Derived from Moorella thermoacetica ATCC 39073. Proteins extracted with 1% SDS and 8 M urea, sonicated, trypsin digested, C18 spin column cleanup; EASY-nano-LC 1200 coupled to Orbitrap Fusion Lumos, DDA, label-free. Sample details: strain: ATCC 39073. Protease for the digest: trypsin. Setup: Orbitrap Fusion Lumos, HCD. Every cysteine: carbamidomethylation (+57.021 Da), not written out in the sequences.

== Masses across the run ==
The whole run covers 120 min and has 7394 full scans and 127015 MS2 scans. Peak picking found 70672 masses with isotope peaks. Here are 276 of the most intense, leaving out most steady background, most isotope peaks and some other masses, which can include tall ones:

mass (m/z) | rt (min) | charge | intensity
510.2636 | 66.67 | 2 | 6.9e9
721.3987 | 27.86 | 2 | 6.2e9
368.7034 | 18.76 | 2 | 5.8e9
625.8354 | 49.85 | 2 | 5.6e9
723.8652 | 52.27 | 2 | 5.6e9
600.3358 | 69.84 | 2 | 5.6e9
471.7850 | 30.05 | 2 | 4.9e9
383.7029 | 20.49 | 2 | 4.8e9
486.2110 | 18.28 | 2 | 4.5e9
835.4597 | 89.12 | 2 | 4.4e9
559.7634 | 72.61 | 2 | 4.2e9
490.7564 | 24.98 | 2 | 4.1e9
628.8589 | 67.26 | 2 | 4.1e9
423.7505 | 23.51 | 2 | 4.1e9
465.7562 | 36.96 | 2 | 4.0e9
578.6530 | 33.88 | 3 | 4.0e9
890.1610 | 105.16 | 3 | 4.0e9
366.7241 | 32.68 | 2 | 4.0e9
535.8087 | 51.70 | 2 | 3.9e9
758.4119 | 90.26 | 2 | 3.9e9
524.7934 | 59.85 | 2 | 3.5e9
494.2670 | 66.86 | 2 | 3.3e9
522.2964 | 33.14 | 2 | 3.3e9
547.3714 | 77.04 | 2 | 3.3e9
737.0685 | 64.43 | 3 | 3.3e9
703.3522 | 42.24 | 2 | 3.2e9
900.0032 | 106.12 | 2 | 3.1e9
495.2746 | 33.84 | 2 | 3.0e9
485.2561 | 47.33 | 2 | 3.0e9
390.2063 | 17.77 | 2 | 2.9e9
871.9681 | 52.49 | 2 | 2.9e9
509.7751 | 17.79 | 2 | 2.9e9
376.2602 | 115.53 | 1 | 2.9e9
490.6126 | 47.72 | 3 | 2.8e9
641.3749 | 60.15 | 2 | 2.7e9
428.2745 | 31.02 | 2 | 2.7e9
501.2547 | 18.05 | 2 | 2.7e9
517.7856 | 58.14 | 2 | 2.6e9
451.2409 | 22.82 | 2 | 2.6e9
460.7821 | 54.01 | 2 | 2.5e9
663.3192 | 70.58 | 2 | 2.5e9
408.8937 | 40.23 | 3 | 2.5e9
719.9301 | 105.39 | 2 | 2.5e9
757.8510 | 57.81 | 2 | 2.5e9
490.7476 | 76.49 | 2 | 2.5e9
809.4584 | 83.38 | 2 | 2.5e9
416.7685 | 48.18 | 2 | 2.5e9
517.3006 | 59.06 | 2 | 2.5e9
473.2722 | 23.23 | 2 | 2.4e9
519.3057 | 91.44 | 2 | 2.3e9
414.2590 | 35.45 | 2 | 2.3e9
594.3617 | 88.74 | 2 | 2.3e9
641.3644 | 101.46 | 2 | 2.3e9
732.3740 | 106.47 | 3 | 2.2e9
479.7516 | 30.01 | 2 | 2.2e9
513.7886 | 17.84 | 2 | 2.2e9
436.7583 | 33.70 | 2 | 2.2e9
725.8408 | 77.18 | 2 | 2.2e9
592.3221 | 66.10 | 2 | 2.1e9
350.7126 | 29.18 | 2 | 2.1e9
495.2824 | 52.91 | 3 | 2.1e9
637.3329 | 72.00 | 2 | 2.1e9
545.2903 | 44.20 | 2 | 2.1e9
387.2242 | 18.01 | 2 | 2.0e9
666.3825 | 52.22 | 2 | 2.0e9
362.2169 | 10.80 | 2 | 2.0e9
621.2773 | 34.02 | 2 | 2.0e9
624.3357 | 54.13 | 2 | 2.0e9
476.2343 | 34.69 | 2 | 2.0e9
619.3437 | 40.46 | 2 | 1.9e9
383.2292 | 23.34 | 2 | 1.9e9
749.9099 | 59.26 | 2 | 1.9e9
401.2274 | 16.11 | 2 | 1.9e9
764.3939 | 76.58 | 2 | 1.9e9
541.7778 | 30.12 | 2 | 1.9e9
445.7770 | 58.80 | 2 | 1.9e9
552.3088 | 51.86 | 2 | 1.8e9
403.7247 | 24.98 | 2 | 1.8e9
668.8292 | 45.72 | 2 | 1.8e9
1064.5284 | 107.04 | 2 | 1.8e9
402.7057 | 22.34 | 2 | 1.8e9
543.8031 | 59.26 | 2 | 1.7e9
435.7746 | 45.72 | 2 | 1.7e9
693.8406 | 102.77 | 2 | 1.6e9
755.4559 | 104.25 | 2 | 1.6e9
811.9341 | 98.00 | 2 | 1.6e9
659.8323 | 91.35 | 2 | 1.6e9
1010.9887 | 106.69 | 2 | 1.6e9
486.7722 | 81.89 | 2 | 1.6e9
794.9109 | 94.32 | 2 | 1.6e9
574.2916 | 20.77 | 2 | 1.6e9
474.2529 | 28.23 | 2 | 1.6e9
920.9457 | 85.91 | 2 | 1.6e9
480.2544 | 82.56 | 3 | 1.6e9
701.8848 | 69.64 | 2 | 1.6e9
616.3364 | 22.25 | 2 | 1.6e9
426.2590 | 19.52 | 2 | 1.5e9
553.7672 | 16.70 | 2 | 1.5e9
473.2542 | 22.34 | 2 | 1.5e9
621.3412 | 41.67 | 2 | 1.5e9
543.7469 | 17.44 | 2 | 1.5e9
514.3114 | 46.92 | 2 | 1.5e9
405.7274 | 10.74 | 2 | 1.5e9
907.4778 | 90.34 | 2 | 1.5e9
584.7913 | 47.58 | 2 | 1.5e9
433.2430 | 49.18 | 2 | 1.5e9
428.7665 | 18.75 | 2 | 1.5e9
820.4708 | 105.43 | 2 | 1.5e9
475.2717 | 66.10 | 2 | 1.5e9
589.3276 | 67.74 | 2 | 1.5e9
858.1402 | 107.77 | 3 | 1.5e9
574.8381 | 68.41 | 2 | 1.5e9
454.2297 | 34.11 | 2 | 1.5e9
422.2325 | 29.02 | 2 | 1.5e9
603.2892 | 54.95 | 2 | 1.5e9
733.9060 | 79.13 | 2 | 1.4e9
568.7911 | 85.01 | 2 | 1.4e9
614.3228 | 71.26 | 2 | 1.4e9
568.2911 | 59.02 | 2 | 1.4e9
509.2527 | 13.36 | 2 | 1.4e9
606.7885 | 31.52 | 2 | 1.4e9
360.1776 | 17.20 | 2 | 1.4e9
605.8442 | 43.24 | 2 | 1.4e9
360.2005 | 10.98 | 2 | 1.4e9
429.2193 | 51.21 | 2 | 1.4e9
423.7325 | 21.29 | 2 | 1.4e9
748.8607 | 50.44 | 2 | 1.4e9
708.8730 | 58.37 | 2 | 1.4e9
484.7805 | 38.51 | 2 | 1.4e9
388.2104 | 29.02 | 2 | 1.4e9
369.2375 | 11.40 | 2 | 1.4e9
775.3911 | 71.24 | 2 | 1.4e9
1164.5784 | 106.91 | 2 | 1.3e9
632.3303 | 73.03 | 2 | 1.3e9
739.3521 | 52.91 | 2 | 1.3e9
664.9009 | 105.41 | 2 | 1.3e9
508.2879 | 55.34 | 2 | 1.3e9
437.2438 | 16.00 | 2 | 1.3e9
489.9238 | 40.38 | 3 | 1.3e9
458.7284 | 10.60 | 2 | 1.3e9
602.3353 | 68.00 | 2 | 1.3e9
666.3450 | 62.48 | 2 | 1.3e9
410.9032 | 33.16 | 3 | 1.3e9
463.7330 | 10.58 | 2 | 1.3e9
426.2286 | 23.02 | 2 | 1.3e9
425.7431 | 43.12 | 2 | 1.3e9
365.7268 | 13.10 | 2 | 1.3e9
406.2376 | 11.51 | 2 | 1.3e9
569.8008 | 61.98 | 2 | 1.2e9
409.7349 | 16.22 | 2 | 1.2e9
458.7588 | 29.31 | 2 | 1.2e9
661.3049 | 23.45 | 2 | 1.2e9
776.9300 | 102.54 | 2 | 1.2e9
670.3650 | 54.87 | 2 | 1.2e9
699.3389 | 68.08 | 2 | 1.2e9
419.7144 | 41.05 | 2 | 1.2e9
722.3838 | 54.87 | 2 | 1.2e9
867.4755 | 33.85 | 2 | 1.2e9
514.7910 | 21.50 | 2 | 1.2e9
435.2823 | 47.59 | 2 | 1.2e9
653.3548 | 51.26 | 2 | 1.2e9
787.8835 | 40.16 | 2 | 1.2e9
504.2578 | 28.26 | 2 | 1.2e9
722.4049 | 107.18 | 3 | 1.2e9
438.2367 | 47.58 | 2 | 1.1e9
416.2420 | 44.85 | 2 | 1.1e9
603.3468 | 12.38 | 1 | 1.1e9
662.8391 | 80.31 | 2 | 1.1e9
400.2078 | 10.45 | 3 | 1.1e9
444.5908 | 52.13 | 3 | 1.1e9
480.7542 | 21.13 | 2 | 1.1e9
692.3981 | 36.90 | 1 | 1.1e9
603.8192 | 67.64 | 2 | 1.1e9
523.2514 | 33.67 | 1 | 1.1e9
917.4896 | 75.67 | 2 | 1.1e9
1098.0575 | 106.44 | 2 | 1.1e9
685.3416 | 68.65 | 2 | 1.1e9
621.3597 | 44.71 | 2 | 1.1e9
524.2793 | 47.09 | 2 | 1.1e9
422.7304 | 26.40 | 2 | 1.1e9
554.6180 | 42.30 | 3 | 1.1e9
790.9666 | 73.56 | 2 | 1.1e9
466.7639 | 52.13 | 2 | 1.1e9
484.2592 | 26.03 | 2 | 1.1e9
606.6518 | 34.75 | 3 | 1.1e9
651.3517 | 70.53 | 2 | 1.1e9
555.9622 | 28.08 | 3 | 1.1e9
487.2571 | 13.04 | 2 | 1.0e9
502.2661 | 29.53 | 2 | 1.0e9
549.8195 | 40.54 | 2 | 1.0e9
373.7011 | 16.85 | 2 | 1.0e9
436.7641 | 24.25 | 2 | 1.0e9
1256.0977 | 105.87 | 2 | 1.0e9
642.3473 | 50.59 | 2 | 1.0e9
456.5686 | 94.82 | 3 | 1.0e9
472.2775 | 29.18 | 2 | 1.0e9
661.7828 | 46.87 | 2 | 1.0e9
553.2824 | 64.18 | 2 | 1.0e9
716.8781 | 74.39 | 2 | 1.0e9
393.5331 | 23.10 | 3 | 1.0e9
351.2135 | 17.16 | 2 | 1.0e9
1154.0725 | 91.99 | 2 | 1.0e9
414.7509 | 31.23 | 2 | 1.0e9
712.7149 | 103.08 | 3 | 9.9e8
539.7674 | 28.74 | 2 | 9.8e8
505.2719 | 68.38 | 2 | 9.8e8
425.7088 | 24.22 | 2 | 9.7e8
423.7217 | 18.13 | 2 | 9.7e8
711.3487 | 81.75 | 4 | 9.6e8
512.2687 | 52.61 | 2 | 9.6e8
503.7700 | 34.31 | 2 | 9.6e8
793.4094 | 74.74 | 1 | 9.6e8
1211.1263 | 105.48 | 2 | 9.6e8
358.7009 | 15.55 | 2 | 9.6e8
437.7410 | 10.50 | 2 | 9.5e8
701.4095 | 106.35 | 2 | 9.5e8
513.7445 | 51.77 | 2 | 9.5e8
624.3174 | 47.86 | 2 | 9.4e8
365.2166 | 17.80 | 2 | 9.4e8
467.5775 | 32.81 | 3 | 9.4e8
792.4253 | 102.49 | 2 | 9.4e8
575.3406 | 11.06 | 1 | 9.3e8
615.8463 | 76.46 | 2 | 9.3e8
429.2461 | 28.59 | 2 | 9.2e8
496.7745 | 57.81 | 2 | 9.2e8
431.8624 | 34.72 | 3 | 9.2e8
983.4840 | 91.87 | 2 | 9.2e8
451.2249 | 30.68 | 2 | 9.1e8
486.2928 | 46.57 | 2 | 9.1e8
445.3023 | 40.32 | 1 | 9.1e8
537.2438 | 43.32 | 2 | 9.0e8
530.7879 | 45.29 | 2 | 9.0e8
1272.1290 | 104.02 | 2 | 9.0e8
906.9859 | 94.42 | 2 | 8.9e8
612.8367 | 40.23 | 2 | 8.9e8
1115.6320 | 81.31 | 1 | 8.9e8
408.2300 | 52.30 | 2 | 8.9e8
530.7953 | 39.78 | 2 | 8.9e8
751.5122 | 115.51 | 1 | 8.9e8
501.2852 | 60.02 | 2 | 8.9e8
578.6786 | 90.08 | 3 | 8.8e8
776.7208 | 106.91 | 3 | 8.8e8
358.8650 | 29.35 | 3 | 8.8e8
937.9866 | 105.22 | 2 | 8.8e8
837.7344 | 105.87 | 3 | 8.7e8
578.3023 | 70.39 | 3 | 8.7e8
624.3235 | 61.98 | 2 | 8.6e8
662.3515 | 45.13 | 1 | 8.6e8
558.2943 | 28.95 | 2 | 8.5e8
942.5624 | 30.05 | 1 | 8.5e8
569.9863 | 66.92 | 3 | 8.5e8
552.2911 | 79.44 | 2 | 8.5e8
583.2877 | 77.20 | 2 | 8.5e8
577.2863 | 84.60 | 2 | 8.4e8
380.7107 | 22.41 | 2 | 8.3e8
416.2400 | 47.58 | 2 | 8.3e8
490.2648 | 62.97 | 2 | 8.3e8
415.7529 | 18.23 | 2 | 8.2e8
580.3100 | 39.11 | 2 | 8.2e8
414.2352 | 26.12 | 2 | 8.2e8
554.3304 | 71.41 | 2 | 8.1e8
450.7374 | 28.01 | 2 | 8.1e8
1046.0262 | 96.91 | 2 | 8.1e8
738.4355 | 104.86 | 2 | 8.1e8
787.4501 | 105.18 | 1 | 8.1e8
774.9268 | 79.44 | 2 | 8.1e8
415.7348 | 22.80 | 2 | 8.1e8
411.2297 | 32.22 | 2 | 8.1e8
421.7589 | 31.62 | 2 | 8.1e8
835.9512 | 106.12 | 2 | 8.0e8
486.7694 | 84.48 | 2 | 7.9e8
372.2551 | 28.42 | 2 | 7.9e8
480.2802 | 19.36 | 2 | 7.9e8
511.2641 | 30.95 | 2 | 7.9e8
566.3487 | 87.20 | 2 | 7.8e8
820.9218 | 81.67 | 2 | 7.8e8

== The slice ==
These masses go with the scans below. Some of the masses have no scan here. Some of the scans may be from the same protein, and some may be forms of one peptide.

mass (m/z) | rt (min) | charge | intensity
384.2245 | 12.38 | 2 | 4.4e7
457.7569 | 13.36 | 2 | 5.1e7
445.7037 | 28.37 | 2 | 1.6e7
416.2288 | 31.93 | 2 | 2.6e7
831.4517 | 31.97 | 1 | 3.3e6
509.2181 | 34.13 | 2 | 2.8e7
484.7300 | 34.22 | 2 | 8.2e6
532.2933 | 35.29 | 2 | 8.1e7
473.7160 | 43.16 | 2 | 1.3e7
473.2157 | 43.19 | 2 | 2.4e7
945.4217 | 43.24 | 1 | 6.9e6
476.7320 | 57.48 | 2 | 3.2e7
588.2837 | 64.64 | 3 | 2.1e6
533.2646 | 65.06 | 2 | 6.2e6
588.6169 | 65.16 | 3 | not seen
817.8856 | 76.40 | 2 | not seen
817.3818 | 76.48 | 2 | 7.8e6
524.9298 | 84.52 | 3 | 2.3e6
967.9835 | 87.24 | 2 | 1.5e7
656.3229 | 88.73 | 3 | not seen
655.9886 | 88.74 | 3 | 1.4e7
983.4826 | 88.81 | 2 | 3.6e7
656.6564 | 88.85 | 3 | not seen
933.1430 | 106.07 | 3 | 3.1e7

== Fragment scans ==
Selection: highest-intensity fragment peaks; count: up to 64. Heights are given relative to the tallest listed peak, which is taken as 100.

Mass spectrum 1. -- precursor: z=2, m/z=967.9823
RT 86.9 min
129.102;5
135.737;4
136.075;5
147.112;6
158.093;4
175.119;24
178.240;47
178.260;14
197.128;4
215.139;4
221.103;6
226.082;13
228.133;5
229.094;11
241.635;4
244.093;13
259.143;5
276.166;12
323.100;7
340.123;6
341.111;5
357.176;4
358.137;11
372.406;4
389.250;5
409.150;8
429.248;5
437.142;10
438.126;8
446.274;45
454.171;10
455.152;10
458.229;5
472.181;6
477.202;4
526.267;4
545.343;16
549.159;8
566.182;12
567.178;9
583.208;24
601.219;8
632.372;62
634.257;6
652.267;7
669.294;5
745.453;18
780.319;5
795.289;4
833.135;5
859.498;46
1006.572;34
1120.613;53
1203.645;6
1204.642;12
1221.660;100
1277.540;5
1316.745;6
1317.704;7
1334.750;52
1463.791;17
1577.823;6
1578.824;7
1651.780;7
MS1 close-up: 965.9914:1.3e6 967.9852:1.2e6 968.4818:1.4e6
Ranked matches: {"ENNNELTNFNISVGLTR": 0.99}
Ions assigned: 175.119 = y1+; 276.166 = y2+; 389.250 = y3+; 446.274 = y4+; 545.343 = y5+; 632.372 = y6+; 745.453 = y7+; 859.498 = y8+; 1006.572 = y9+; 1120.613 = y10+; 1221.660 = y11+; 1334.750 = y12+; 1463.791 = y13+; 1577.823 = y14+; 244.093 = b2+; 358.137 = b3+; 472.181 = b4+; 601.219 = b5+; 158.093 = y1-NH3+; 259.143 = y2-NH3+; 429.248 = y4-NH3+; 1203.645 = y11-H2O+; 1204.642 = y11-NH3+; 1316.745 = y12-H2O+; 1317.704 = y12-NH3+; 226.082 = b2-H2O+; 340.123 = b3-H2O+; 341.111 = b3-NH3+; 454.171 = b4-H2O+; 455.152 = b4-NH3+; 583.208 = b5-H2O+; 197.128 = internal-LT-H2O; 215.139 = internal-LT; 228.133 = internal-NI; 229.094 = internal-NN; 357.176 = internal-NEL; 458.229 = internal-NELT; 1578.824 = y14+ isotope

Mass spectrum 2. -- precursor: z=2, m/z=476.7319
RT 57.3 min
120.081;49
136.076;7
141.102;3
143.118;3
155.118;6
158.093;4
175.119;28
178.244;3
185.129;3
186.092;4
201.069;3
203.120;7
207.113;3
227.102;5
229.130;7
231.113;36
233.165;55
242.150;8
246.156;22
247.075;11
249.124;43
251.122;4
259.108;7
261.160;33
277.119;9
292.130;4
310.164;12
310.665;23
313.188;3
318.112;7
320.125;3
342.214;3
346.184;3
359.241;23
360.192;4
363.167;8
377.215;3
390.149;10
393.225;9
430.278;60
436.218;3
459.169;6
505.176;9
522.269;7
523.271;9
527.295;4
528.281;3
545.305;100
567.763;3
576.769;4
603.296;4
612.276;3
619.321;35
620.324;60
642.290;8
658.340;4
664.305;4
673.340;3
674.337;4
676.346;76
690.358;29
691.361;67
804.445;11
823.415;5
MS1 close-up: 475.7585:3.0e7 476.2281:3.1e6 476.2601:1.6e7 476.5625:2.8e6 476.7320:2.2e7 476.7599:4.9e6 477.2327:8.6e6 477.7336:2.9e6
Ranked matches: {"EFMDALAR": 0.99}
Ions assigned: 175.119 = y1+; 246.156 = y2+; 359.241 = y3+; 430.278 = y4+; 545.305 = y5+; 676.346 = y6+; 823.415 = y7+; 277.119 = b2+; 158.093 = y1-NH3+; 229.130 = y2-NH3+; 342.214 = y3-NH3+; 527.295 = y5-H2O+; 528.281 = y5-NH3+; 658.340 = y6-H2O+; 259.108 = b2-H2O+; 390.149 = b3-H2O+; 505.176 = b4-H2O+; 249.124 = a2+; 185.129 = internal-AL; 247.075 = internal-MD; 318.112 = internal-MDA; 120.081 = Imm-F
Likely also present: FLAPEFAR [z=2] - 261.160 = b2+; 393.225 = y3+; 522.269 = y4+; 619.321 = y5+; 690.358 = y6+

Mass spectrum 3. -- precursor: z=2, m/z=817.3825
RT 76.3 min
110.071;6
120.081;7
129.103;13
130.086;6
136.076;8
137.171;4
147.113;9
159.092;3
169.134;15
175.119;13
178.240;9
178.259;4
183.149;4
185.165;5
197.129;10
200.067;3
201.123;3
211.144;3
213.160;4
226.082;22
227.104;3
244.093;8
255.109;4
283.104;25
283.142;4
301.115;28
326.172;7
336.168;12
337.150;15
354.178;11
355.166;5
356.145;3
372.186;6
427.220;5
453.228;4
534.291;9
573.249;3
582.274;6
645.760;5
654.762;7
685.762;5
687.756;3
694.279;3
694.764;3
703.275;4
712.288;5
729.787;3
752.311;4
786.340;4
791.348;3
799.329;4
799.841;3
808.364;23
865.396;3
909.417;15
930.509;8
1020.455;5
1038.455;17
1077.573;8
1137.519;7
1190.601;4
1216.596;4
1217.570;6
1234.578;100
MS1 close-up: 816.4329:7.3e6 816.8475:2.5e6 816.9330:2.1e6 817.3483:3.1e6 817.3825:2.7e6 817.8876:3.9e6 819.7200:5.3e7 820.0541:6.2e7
Ranked matches: {"ENGVPVETPEEMFR": 0.99}
Ions assigned: 175.119 = y1+; 453.228 = y3+; 582.274 = y4+; 808.364 = y6+; 909.417 = y7+; 1038.455 = y8+; 1137.519 = y9+; 1234.578 = y10+; 244.093 = b2+; 301.115 = b3+; 694.279 = y5-NH3+; 791.348 = y6-NH3+; 1020.455 = y8-H2O+; 226.082 = b2-H2O+; 283.104 = b3-H2O+; 169.134 = internal-VP-CO; 197.129 = internal-VP; 227.104 = internal-PE; 326.172 = internal-PVE; 356.145 = internal-PEE; 427.220 = internal-PVET; 120.081 = Imm-F

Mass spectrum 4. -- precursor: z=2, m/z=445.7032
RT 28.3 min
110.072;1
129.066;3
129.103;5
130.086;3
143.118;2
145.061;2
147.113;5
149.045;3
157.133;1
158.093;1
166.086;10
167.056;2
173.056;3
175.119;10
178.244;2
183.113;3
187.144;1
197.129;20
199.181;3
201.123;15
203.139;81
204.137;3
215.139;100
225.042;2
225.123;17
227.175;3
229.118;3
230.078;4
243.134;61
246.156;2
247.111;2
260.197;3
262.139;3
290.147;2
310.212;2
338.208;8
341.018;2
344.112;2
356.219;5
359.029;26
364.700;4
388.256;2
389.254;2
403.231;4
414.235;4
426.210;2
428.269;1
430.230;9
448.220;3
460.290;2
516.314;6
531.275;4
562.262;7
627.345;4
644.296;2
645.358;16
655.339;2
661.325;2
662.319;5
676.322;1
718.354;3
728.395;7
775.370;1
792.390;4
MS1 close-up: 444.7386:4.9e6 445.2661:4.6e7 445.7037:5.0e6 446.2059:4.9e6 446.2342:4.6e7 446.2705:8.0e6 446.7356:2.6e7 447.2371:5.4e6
Ranked matches: {"DGGVNWDK": 0.90}
Ions assigned: 147.113 = y1+; 262.139 = y2+; 448.220 = y3+; 562.262 = y4+; 661.325 = y5+; 718.354 = y6+; 775.370 = y7+; 173.056 = b2+; 230.078 = b3+; 129.103 = y1-H2O+; 130.086 = y1-NH3+; 145.061 = a2+
Likely also present: VM(ox)ELLDR [z=2] - 175.119 = y1+; 247.111 = b2+; 290.147 = y2+; 403.231 = y3+; 516.314 = y4+; 645.358 = y5+; 792.390 = y6+

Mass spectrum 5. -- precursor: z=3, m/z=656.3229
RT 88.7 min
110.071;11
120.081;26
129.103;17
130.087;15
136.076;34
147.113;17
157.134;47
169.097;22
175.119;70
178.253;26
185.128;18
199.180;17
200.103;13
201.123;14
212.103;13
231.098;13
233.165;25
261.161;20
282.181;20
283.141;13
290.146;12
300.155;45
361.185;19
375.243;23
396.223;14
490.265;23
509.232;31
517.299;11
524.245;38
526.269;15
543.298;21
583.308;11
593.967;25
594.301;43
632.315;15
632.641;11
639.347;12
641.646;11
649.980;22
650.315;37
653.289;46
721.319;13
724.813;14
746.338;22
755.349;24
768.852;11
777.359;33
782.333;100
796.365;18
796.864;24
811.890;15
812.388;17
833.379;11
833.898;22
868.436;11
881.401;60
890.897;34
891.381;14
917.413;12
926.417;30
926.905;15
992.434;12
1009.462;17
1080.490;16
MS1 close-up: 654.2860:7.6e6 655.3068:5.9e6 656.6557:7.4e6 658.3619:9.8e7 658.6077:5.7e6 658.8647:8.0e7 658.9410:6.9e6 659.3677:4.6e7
Ranked matches: {"IFNPALTEAQVEEYADR picked at isotope +1": 0.95}
Ions assigned: 175.119 = y1+; 290.146 = y2+; 361.185 = y3+; 524.245 = y4+; 653.289 = y5+; 782.333 = y6+; 881.401 = y7+; 1009.462 = y8+; 1080.490 = y9+; 261.161 = b2+; 543.298 = b5+; 992.434 = y8-NH3+; 526.269 = b5-NH3+; 639.347 = b6-NH3+; 233.165 = a2+; 650.315 = precursor-NH3+++; 157.134 = internal-AL-CO; 169.097 = internal-PA; 185.128 = internal-AL; 200.103 = internal-AQ; 212.103 = internal-NP; 231.098 = internal-TE; 282.181 = internal-PAL; 283.141 = internal-NPA; 396.223 = internal-NPAL; 583.308 = internal-PALTEA; 120.081 = Imm-F; 136.076 = Imm-Y

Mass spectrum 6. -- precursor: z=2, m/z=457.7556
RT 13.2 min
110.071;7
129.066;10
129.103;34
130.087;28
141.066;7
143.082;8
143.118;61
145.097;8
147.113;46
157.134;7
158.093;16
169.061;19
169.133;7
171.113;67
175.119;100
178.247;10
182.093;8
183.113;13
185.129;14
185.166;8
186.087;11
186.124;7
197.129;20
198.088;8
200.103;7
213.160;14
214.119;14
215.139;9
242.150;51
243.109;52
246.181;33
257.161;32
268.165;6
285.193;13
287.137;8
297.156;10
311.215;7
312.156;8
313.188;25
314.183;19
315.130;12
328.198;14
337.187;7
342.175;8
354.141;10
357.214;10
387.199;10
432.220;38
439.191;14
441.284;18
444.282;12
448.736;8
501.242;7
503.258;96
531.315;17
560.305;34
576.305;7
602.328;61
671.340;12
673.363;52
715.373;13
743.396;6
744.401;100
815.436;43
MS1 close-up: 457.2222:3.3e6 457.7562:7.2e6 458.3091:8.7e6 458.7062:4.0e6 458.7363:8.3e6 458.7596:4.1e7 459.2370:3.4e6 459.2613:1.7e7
Ranked matches: {"VAAAVAGAER": 0.99}
Ions assigned: 175.119 = y1+; 432.220 = y4+; 503.258 = y5+; 602.328 = y6+; 673.363 = y7+; 337.187 = y7++; 744.401 = y8+; 815.436 = y9+; 171.113 = b2+; 242.150 = b3+; 313.188 = b4+; 158.093 = y1-NH3+; 287.137 = y2-NH3+; 143.118 = a2+; 285.193 = a4+; 129.066 = internal-AG; 143.082 = internal-AA; 200.103 = internal-AGA; 214.119 = internal-AAA

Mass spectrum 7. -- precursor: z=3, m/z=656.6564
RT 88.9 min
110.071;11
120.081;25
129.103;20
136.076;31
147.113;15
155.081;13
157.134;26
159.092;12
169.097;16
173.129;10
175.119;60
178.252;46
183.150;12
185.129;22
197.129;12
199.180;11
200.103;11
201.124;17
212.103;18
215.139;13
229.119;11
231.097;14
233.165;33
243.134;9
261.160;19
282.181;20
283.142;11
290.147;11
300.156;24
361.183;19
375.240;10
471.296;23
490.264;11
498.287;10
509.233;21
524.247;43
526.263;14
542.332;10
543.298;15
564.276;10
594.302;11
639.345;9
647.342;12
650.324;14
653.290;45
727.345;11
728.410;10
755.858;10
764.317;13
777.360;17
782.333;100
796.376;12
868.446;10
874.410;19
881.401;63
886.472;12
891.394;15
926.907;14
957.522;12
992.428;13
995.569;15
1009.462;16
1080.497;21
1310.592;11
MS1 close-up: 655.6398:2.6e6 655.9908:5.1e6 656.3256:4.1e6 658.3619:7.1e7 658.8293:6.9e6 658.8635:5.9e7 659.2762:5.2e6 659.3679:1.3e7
Ranked matches: {"IFNPALTEAQVEEYADR picked at isotope +2": 0.99}
Ions assigned: 175.119 = y1+; 290.147 = y2+; 361.183 = y3+; 524.247 = y4+; 653.290 = y5+; 782.333 = y6+; 881.401 = y7+; 1009.462 = y8+; 1080.497 = y9+; 1310.592 = y11+; 261.160 = b2+; 543.298 = b5+; 886.472 = b8+; 764.317 = y6-H2O+; 992.428 = y8-NH3+; 526.263 = b5-NH3+; 639.345 = b6-NH3+; 233.165 = a2+; 157.134 = internal-AL-CO; 169.097 = internal-PA; 185.129 = internal-AL; 197.129 = internal-LT-H2O; 200.103 = internal-AQ; 201.124 = internal-VE-CO; 212.103 = internal-NP; 215.139 = internal-LT; 229.119 = internal-VE; 231.097 = internal-TE; 282.181 = internal-PAL; 283.142 = internal-NPA; 120.081 = Imm-F; 136.076 = Imm-Y

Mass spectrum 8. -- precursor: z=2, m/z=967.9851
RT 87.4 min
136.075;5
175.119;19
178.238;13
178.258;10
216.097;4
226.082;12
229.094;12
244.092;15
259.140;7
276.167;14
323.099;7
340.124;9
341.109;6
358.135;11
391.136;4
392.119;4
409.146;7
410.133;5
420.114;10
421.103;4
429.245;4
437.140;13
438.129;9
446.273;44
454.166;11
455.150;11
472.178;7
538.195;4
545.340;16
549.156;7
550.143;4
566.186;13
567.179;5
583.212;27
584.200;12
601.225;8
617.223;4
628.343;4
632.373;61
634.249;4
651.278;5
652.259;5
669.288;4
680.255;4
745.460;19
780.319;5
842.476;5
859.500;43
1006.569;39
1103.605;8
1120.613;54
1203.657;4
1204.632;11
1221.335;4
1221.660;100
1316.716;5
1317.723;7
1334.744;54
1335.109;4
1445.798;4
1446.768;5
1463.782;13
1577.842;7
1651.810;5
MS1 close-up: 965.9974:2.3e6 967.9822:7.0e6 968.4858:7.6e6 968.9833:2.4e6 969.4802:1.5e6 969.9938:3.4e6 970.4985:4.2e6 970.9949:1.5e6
Same precursor as scan 1 and at about the same time. Shared peaks include that scan's y7+, y8+, y9+, y10+, y11+, y12+, y13+ and y14+.
Ranked matches: {"ENNNELTNFNISVGLTR": 0.99}
Ions assigned: 175.119 = y1+; 276.167 = y2+; 446.273 = y4+; 545.340 = y5+; 632.373 = y6+; 745.460 = y7+; 859.500 = y8+; 1006.569 = y9+; 1120.613 = y10+; 1221.660 = y11+; 1334.744 = y12+; 1463.782 = y13+; 1577.842 = y14+; 244.092 = b2+; 358.135 = b3+; 472.178 = b4+; 601.225 = b5+; 259.140 = y2-NH3+; 429.245 = y4-NH3+; 842.476 = y8-NH3+; 1203.657 = y11-H2O+; 1204.632 = y11-NH3+; 1317.723 = y12-NH3+; 1446.768 = y13-NH3+; 226.082 = b2-H2O+; 340.124 = b3-H2O+; 341.109 = b3-NH3+; 454.166 = b4-H2O+; 455.150 = b4-NH3+; 583.212 = b5-H2O+; 584.200 = b5-NH3+; 216.097 = a2+; 229.094 = internal-NN

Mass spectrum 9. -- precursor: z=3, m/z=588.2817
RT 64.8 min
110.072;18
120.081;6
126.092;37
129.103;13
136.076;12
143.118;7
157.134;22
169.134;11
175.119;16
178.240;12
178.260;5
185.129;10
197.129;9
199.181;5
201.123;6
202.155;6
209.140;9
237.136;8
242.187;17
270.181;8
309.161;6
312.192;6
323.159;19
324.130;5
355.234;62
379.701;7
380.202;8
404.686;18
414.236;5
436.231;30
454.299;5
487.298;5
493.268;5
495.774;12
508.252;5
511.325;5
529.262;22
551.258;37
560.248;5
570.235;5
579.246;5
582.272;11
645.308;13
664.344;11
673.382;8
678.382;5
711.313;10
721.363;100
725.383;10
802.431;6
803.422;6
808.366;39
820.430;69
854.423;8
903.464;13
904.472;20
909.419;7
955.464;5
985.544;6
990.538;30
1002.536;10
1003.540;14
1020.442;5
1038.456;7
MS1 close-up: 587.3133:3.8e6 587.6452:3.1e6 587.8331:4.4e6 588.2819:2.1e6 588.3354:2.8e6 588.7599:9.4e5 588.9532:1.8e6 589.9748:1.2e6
Relative to scan 3, the neutral mass is about 129.07 Da heavier. Recurring here: scan 3's y1+, y4+, y6+, y7+ and y8+.
Ranked matches: {"KEN(deam)GVPVETPEEMFR": 0.95}
Ions assigned: 175.119 = y1+; 582.272 = y4+; 711.313 = y5+; 808.366 = y6+; 404.686 = y6++; 909.419 = y7+; 1038.456 = y8+; 529.262 = b5+; 725.383 = b7+; 854.423 = b8+; 955.464 = b9+; 1020.442 = y8-H2O+; 120.081 = Imm-F

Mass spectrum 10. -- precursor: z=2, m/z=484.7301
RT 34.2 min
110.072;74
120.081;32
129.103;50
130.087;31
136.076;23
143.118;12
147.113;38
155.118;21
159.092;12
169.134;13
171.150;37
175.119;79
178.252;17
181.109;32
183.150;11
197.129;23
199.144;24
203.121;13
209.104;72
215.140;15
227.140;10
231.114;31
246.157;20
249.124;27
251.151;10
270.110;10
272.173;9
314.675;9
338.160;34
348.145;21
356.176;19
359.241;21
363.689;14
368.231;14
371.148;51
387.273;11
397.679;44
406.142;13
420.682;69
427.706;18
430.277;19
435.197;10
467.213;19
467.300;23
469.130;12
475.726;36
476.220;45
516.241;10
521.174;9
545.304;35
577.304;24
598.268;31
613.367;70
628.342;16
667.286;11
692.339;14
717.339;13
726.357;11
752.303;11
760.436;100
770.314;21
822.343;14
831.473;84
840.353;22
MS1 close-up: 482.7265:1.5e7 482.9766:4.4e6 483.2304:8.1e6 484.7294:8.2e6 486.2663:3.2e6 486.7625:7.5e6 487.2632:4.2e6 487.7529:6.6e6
Relative to scan 2, the neutral mass is about 16.00 Da heavier. Recurring here: scan 2's y1+, y2+, y3+, y4+ and y5+. Shifted by that mass: that scan's y6+ to 692.339.
Ranked matches: {"EFM(ox)DALAR": 0.99}
Ions assigned: 175.119 = y1+; 246.157 = y2+; 359.241 = y3+; 430.277 = y4+; 545.304 = y5+; 692.339 = y6+; 628.342 = y6-CH4SO+; 338.160 = y6-NH3++; 406.142 = b3-H2O+; 521.174 = b4-H2O+; 249.124 = a2+; 475.726 = precursor-H2O++; 476.220 = precursor-NH3++; 120.081 = Imm-F
Likely also present: HAFPELVR [z=2] - 209.104 = b2+; 387.273 = y3+; 613.367 = y5+; 760.436 = y6+; 831.473 = y7+

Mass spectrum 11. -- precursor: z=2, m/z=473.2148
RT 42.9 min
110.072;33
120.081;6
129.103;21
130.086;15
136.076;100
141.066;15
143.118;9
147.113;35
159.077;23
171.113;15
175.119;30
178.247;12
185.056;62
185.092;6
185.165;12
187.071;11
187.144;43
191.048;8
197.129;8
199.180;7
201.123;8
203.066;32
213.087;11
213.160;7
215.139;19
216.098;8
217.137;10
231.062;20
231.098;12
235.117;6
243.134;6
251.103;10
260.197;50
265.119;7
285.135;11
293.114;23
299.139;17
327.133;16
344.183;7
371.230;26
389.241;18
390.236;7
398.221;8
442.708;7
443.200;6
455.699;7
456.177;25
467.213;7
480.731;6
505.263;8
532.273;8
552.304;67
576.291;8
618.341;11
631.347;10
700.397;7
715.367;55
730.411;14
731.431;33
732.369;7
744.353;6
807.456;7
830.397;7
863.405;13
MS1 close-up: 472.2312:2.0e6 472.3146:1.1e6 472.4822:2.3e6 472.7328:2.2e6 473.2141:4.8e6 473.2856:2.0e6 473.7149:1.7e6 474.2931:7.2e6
Ranked matches: {"DDYYELK": 0.99}
Ions assigned: 147.113 = y1+; 260.197 = y2+; 389.241 = y3+; 552.304 = y4+; 715.367 = y5+; 830.397 = y6+; 231.062 = b2+; 129.103 = y1-H2O+; 130.086 = y1-NH3+; 371.230 = y3-H2O+; 203.066 = a2+; 456.177 = internal-YYE; 136.076 = Imm-Y

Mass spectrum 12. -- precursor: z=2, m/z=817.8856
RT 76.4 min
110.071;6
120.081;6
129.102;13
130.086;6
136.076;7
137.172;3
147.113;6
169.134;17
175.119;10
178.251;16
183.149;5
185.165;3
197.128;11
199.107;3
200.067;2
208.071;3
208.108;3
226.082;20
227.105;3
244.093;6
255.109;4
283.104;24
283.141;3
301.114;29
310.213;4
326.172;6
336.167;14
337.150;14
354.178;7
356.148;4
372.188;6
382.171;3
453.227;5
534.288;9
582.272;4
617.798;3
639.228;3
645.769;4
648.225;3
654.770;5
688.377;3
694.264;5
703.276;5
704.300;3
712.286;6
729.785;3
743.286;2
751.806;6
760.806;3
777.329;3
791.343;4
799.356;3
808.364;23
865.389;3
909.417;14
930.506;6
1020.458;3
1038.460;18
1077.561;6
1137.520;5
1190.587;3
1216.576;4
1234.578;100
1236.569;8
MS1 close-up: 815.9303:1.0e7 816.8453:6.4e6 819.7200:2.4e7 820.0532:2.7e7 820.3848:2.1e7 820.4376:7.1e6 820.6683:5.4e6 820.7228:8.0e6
Ranked matches: {"ENGVPVETPEEMFR picked at isotope +1": 0.99}
Ions assigned: 175.119 = y1+; 453.227 = y3+; 582.272 = y4+; 808.364 = y6+; 909.417 = y7+; 1038.460 = y8+; 1137.520 = y9+; 1234.578 = y10+; 617.798 = y10++; 244.093 = b2+; 301.114 = b3+; 791.343 = y6-NH3+; 1020.458 = y8-H2O+; 1216.576 = y10-H2O+; 226.082 = b2-H2O+; 283.104 = b3-H2O+; 382.171 = b4-H2O+; 169.134 = internal-VP-CO; 197.128 = internal-VP; 199.107 = internal-TP; 227.105 = internal-PE; 326.172 = internal-PVE; 356.148 = internal-PEE; 120.081 = Imm-F

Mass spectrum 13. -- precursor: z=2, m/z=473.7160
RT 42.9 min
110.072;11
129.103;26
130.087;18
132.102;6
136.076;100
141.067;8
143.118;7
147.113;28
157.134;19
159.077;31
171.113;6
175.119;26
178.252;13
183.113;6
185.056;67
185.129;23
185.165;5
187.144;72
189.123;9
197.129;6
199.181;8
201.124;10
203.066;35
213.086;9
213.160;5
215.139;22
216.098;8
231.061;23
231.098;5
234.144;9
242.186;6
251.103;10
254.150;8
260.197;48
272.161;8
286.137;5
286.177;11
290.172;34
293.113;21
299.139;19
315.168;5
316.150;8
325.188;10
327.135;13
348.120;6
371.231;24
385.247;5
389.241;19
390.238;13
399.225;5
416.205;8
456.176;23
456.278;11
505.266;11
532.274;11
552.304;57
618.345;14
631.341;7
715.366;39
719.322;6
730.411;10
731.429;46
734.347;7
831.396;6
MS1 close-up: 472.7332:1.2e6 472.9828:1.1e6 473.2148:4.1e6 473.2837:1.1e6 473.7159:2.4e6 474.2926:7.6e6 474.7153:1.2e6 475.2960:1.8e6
Ranked matches: {"DDYYELK picked at isotope +1": 0.99}
Ions assigned: 147.113 = y1+; 260.197 = y2+; 389.241 = y3+; 552.304 = y4+; 715.366 = y5+; 231.061 = b2+; 129.103 = y1-H2O+; 130.087 = y1-NH3+; 242.186 = y2-H2O+; 371.231 = y3-H2O+; 203.066 = a2+; 456.176 = internal-YYE; 136.076 = Imm-Y

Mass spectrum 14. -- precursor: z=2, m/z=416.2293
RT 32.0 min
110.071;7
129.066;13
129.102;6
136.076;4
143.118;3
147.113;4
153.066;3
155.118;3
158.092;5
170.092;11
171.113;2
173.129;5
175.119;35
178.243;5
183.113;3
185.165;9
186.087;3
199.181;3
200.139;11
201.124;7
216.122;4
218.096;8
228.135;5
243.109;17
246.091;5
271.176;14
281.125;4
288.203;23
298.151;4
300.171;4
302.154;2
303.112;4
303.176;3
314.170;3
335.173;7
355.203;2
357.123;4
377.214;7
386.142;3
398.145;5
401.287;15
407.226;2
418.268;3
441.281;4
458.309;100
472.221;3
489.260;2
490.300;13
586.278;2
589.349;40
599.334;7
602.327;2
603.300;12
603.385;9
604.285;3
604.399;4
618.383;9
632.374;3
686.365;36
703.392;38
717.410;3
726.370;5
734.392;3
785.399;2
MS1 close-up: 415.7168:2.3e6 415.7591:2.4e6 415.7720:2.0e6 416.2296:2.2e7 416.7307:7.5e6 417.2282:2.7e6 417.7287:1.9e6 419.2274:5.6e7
Ranked matches: {"GANMGILR": 0.99}
Ions assigned: 175.119 = y1+; 288.203 = y2+; 401.287 = y3+; 458.309 = y4+; 589.349 = y5+; 703.392 = y6+; 129.066 = b2+; 243.109 = b3+; 158.092 = y1-NH3+; 271.176 = y2-NH3+; 441.281 = y4-NH3+; 686.365 = y6-NH3+; 357.123 = b4-NH3+; 407.226 = precursor-H2O++; 143.118 = internal-GI-CO; 171.113 = internal-GI; 186.087 = internal-AN; 218.096 = internal-NM-CO; 246.091 = internal-NM; 302.154 = internal-MGI; 303.112 = internal-NMG

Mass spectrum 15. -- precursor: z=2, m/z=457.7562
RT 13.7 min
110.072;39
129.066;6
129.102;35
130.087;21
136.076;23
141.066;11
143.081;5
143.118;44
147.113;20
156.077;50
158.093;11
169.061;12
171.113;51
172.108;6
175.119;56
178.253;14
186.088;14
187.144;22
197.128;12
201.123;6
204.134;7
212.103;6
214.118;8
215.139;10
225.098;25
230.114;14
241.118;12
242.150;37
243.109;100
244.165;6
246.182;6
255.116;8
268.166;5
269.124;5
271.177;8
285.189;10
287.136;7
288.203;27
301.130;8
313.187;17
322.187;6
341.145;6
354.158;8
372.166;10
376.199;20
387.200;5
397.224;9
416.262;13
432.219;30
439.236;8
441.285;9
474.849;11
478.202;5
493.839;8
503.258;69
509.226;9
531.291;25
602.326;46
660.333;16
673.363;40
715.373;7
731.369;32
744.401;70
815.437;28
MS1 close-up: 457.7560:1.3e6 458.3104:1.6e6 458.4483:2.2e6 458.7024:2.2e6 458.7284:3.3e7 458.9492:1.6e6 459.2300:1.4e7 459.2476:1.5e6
Same precursor as scan 6 and at about the same time. Recurring here: that scan's b4+, y1+, y4+, y5+, y6+, y7+, y8+ and y9+.
Ranked matches: {"VAAAVAGAER": 0.99}
Ions assigned: 175.119 = y1+; 432.219 = y4+; 503.258 = y5+; 602.326 = y6+; 673.363 = y7+; 744.401 = y8+; 815.437 = y9+; 171.113 = b2+; 242.150 = b3+; 313.187 = b4+; 158.093 = y1-NH3+; 287.136 = y2-NH3+; 143.118 = a2+; 214.118 = internal-AAA
Likely also present: ANAEDLQR [z=2] - 186.088 = b2+; 416.262 = y3+; 531.291 = y4+; 660.333 = y5+; 731.369 = y6+

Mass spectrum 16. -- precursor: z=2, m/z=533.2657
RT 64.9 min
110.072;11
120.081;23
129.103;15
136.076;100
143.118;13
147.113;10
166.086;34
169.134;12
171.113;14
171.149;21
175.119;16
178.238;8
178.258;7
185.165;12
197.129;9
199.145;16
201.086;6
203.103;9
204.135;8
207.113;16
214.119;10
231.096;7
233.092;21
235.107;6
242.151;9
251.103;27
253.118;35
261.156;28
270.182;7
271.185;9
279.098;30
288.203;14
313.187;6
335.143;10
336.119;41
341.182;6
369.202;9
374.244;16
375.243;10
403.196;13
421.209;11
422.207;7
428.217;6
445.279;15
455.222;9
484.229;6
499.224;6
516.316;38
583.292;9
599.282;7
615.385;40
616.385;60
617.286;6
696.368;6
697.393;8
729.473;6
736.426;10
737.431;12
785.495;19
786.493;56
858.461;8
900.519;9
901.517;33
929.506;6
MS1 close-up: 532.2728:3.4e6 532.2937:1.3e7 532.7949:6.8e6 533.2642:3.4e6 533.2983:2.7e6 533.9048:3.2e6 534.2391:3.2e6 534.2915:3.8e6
Ranked matches: {"STGGVASGPVSF": 0.75}
Ions assigned: 166.086 = y1+; 253.118 = y2+; 617.286 = b8+; 235.107 = y2-H2O+; 455.222 = b6-H2O+; 599.282 = b8-H2O+; 120.081 = Imm-F

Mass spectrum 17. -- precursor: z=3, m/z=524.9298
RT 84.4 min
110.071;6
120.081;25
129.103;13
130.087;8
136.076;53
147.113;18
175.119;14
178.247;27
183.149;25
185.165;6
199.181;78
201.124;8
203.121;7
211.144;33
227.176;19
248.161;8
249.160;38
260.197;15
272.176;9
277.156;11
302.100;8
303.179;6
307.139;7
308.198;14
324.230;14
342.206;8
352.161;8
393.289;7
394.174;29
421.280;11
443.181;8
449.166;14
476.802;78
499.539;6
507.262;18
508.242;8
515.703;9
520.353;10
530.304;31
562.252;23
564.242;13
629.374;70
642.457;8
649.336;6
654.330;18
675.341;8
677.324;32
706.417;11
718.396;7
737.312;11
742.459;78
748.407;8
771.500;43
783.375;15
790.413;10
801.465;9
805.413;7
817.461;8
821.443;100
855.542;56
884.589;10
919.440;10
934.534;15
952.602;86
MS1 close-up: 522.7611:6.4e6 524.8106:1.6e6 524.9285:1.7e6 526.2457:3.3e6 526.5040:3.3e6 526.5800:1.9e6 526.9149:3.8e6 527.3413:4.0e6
Ranked matches: {"VDHPDILEFISCK": 0.99}
Ions assigned: 147.113 = y1+; 307.139 = y2+; 394.174 = y3+; 507.262 = y4+; 654.330 = y5+; 783.375 = y6+; 352.161 = b3+; 564.242 = b5+; 677.324 = b6+; 790.413 = b7+; 919.440 = b8+; 129.103 = y1-H2O+; 130.087 = y1-NH3+; 649.336 = a6+; 110.071 = Imm-H; 120.081 = Imm-F

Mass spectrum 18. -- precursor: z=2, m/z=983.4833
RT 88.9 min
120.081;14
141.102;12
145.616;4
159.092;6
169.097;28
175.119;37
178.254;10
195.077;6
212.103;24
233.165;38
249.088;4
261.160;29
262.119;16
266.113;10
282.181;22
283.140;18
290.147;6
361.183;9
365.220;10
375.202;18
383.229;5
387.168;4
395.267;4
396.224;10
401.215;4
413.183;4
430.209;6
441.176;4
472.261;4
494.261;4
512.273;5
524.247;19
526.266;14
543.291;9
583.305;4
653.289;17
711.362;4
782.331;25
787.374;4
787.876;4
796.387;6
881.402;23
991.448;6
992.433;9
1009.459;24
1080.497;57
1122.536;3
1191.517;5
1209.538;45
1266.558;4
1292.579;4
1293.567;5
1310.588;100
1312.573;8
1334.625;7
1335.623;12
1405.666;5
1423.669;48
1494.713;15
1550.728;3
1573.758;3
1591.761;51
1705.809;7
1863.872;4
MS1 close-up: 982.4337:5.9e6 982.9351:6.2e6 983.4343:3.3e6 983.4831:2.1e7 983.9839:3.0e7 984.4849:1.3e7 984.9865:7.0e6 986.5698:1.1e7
Ranked matches: {"IFNPALTEAQVEEYADR": 0.99}
Ions assigned: 175.119 = y1+; 290.147 = y2+; 361.183 = y3+; 524.247 = y4+; 653.289 = y5+; 782.331 = y6+; 881.402 = y7+; 1009.459 = y8+; 1080.497 = y9+; 1209.538 = y10+; 1310.588 = y11+; 1423.669 = y12+; 1494.713 = y13+; 1591.761 = y14+; 796.387 = y14++; 1705.809 = y15+; 261.160 = b2+; 375.202 = b3+; 472.261 = b4+; 543.291 = b5+; 991.448 = y8-H2O+; 992.433 = y8-NH3+; 1292.579 = y11-H2O+; 1293.567 = y11-NH3+; 1405.666 = y12-H2O+; 1573.758 = y14-H2O+; 787.374 = y14-H2O++; 787.876 = y14-NH3++; 526.266 = b5-NH3+; 233.165 = a2+; 141.102 = internal-PA-CO; 169.097 = internal-PA; 212.103 = internal-NP; 262.119 = internal-FN; 282.181 = internal-PAL; 283.140 = internal-NPA; 383.229 = internal-PALT; 396.224 = internal-NPAL; 430.209 = internal-FNPA; 512.273 = internal-PALTE; 583.305 = internal-PALTEA; 120.081 = Imm-F

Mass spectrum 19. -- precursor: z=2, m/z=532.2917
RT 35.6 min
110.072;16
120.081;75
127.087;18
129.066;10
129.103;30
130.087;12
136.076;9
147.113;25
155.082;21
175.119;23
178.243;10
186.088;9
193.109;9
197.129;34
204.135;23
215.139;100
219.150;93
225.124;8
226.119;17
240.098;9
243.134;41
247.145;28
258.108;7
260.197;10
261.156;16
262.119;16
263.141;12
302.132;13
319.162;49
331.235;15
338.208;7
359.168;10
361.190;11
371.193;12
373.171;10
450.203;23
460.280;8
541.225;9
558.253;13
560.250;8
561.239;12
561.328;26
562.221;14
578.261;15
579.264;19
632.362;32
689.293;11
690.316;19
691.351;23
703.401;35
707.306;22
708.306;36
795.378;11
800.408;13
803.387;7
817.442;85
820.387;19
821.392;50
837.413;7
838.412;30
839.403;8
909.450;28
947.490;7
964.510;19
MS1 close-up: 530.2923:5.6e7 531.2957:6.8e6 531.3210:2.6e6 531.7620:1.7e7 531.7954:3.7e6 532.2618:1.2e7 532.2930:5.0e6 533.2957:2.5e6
Ranked matches: {"VFNAATEAIK": 0.99}
Ions assigned: 147.113 = y1+; 260.197 = y2+; 331.235 = y3+; 460.280 = y4+; 561.328 = y5+; 632.362 = y6+; 703.401 = y7+; 817.442 = y8+; 964.510 = y9+; 247.145 = b2+; 361.190 = b3+; 129.103 = y1-H2O+; 130.087 = y1-NH3+; 800.408 = y8-NH3+; 947.490 = y9-NH3+; 219.150 = a2+; 373.171 = internal-AATE; 120.081 = Imm-F
Likely also present: EILEQMDGK [z=2] - 204.135 = y2+; 243.134 = b2+; 319.162 = y3+; 450.203 = y4+; 578.261 = y5+; 707.306 = y6+; 820.387 = y7+

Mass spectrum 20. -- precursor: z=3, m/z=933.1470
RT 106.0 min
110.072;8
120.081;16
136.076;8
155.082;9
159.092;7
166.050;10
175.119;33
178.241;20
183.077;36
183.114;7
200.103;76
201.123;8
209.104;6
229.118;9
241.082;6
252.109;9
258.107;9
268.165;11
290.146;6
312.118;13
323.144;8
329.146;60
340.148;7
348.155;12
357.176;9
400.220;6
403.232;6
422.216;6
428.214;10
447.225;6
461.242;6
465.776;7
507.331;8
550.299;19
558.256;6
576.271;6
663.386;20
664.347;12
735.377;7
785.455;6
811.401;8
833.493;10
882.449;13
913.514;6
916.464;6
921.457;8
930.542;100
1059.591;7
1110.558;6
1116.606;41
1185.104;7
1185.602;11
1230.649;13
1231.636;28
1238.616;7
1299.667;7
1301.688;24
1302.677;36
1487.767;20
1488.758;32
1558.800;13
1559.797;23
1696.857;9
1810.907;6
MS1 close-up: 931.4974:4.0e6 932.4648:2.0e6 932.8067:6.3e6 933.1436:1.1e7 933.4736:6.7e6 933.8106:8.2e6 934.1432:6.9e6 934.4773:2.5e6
Ranked matches: {"AQEVFAEIVNHAWANGEPGIIFLDR picked at isotope +1": 0.85, "AQEVFAEIVNHAWAN(deam)GEPGIIFLDR": 0.10}
The extra dalton could be deamidation or an isotope peak.
Ions assigned (top candidate): 175.119 = y1+; 290.146 = y2+; 403.232 = y3+; 550.299 = y4+; 663.386 = y5+; 833.493 = y7+; 930.542 = y8+; 465.776 = y8++; 1059.591 = y9+; 1116.606 = y10+; 1230.649 = y11+; 1301.688 = y12+; 1487.767 = y13+; 1558.800 = y14+; 1185.104 = y21++; 200.103 = b2+; 329.146 = b3+; 428.214 = b4+; 1238.616 = b11+; 913.514 = y8-NH3+; 735.377 = y13-H2O++; 183.077 = b2-NH3+; 312.118 = b3-NH3+; 558.256 = b5-NH3+; 400.220 = a4+; 155.082 = internal-PG; 201.123 = internal-EV-CO; 209.104 = internal-HA; 229.118 = internal-EV; 252.109 = internal-NH; 258.107 = internal-QE; 268.165 = internal-PGI; 323.144 = internal-NHA; 348.155 = internal-FAE; 357.176 = internal-QEV; 422.216 = internal-VNHA; 447.225 = internal-EVFA; 461.242 = internal-FAEI; 110.072 = Imm-H; 120.081 = Imm-F; 159.092 = Imm-W; 1185.602 = y21++ isotope; 1488.758 = y13+ isotope; 1559.797 = y14+ isotope

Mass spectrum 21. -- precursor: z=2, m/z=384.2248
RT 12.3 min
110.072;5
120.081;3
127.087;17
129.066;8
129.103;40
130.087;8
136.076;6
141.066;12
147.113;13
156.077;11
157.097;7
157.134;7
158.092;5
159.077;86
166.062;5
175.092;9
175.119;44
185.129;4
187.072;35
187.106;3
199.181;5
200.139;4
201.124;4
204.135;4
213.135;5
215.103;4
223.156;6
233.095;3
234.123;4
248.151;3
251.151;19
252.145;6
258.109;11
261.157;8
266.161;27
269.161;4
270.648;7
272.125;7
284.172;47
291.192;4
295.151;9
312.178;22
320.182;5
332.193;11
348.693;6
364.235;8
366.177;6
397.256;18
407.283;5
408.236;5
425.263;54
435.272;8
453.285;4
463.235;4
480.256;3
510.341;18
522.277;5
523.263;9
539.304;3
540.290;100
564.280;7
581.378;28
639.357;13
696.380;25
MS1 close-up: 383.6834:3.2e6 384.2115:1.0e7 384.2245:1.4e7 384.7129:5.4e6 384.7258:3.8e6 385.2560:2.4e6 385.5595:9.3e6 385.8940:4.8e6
Ranked matches: {"DAALIHK": 0.99}
Ions assigned: 147.113 = y1+; 284.172 = y2+; 397.256 = y3+; 510.341 = y4+; 581.378 = y5+; 291.192 = y5++; 187.072 = b2+; 258.109 = b3+; 129.103 = y1-H2O+; 130.087 = y1-NH3+; 266.161 = y2-H2O+; 159.077 = a2+; 364.235 = internal-LIH; 435.272 = internal-ALIH; 110.072 = Imm-H
Likely also present: AGVDLHR [z=2] - 129.066 = b2+; 175.119 = y1+; 312.178 = y2+; 425.263 = y3+; 540.290 = y4+; 639.357 = y5+; 696.380 = y6+

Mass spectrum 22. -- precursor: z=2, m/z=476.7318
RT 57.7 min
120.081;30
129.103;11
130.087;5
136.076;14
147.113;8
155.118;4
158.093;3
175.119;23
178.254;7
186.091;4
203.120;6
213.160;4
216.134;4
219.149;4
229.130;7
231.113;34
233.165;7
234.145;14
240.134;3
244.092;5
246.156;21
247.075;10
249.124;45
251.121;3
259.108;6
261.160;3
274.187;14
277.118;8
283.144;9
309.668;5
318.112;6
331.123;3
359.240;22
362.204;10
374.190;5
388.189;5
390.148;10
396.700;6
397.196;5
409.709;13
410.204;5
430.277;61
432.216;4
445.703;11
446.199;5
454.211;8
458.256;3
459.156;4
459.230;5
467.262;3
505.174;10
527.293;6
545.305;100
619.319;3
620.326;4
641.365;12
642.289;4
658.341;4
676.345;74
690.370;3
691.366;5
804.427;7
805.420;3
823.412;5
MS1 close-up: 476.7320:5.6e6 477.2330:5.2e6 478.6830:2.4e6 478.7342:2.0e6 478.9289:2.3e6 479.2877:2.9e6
Same precursor as scan 2 and at about the same time. Shared peaks include that scan's b2+, y1+, y2+, y3+, y4+, y5+, y6+ and y7+.
Ranked matches: {"EFMDALAR": 0.99}
Ions assigned: 175.119 = y1+; 246.156 = y2+; 359.240 = y3+; 430.277 = y4+; 545.305 = y5+; 676.345 = y6+; 823.412 = y7+; 277.118 = b2+; 158.093 = y1-NH3+; 229.130 = y2-NH3+; 527.293 = y5-H2O+; 658.341 = y6-H2O+; 259.108 = b2-H2O+; 390.148 = b3-H2O+; 505.174 = b4-H2O+; 249.124 = a2+; 247.075 = internal-MD; 318.112 = internal-MDA; 120.081 = Imm-F

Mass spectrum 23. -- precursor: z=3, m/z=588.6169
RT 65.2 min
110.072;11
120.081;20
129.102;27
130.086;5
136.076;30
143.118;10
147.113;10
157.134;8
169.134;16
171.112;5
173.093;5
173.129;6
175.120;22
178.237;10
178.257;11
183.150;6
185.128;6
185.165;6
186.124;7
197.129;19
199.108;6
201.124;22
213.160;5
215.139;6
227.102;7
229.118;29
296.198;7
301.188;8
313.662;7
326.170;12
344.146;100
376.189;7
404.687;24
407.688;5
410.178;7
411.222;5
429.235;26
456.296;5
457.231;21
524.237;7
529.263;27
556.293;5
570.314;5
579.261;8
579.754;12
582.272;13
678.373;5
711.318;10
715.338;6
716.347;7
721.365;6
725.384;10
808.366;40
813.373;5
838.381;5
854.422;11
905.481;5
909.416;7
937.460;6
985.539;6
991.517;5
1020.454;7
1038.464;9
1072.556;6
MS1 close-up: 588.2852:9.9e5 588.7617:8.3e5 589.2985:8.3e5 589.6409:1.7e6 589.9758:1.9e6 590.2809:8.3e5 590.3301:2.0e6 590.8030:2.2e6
Ranked matches: {"KEN(deam)GVPVETPEEMFR picked at isotope +1": 0.90}
Ions assigned: 175.120 = y1+; 582.272 = y4+; 711.318 = y5+; 808.366 = y6+; 404.687 = y6++; 909.416 = y7+; 1038.464 = y8+; 529.263 = b5+; 313.662 = b6++; 725.384 = b7+; 854.422 = b8+; 1020.454 = y8-H2O+; 937.460 = b9-H2O+; 296.198 = internal-VPV; 326.170 = internal-PVE; 120.081 = Imm-F

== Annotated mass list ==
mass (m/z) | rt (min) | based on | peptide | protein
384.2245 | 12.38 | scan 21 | DAALIHK | Vitamin B12-dependent ribonucleotide reductase (Q2RJD8)
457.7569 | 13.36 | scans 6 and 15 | VAAAVAGAER | Vitamin B12-dependent ribonucleotide reductase (Q2RJD8)
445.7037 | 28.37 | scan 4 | DGGVNWDK | Vitamin B12-dependent ribonucleotide reductase (Q2RJD8)
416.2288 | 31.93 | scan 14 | GANMGILR | Vitamin B12-dependent ribonucleotide reductase (Q2RJD8)
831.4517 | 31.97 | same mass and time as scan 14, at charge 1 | GANMGILR | Vitamin B12-dependent ribonucleotide reductase (Q2RJD8)
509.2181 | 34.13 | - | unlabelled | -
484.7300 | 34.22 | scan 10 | EFM(ox)DALAR | Vitamin B12-dependent ribonucleotide reductase (Q2RJD8)
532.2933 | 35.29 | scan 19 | VFNAATEAIK | Vitamin B12-dependent ribonucleotide reductase (Q2RJD8)
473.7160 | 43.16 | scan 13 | DDYYELK picked at isotope +1 | Vitamin B12-dependent ribonucleotide reductase (Q2RJD8)
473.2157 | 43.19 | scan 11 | DDYYELK | Vitamin B12-dependent ribonucleotide reductase (Q2RJD8)
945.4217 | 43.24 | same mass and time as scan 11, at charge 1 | DDYYELK | Vitamin B12-dependent ribonucleotide reductase (Q2RJD8)
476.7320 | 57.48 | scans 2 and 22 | EFMDALAR | Vitamin B12-dependent ribonucleotide reductase (Q2RJD8)
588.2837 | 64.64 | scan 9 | KEN(deam)GVPVETPEEMFR | Vitamin B12-dependent ribonucleotide reductase (Q2RJD8)
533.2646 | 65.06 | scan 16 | STGGVASGPVSF (uncertain) | Vitamin B12-dependent ribonucleotide reductase (Q2RJD8), if the peptide is right
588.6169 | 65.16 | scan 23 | KEN(deam)GVPVETPEEMFR picked at isotope +1 | Vitamin B12-dependent ribonucleotide reductase (Q2RJD8)
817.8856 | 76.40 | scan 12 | ENGVPVETPEEMFR picked at isotope +1 | Vitamin B12-dependent ribonucleotide reductase (Q2RJD8)
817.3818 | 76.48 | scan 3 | ENGVPVETPEEMFR | Vitamin B12-dependent ribonucleotide reductase (Q2RJD8)
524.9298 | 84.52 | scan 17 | VDHPDILEFISCK | Vitamin B12-dependent ribonucleotide reductase (Q2RJD8)
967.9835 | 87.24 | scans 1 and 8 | ENNNELTNFNISVGLTR | Vitamin B12-dependent ribonucleotide reductase (Q2RJD8)
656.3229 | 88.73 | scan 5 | IFNPALTEAQVEEYADR picked at isotope +1 | Vitamin B12-dependent ribonucleotide reductase (Q2RJD8)
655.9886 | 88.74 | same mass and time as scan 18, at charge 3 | IFNPALTEAQVEEYADR | Vitamin B12-dependent ribonucleotide reductase (Q2RJD8)
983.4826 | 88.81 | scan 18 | IFNPALTEAQVEEYADR | Vitamin B12-dependent ribonucleotide reductase (Q2RJD8)
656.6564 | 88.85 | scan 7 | IFNPALTEAQVEEYADR picked at isotope +2 | Vitamin B12-dependent ribonucleotide reductase (Q2RJD8)
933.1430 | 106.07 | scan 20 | AQEVFAEIVNHAWANGEPGIIFLDR picked at isotope +1 | Vitamin B12-dependent ribonucleotide reductase (Q2RJD8)

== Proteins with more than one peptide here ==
- Scans 1, 2, 3, 4, 5, 6, 7, 8, 9, 10, 11, 12, 13, 14, 15, 17, 18, 19, 20, 21, 22 and 23: 13 peptides of Vitamin B12-dependent ribonucleotide reductase (Moth_1137, Q2RJD8). These scans cover residues 18-32, 34-60, 108-114, 149-158, 165-217, 228-252 and 295-302 of its 765 residues. Scan 16 may belong here too.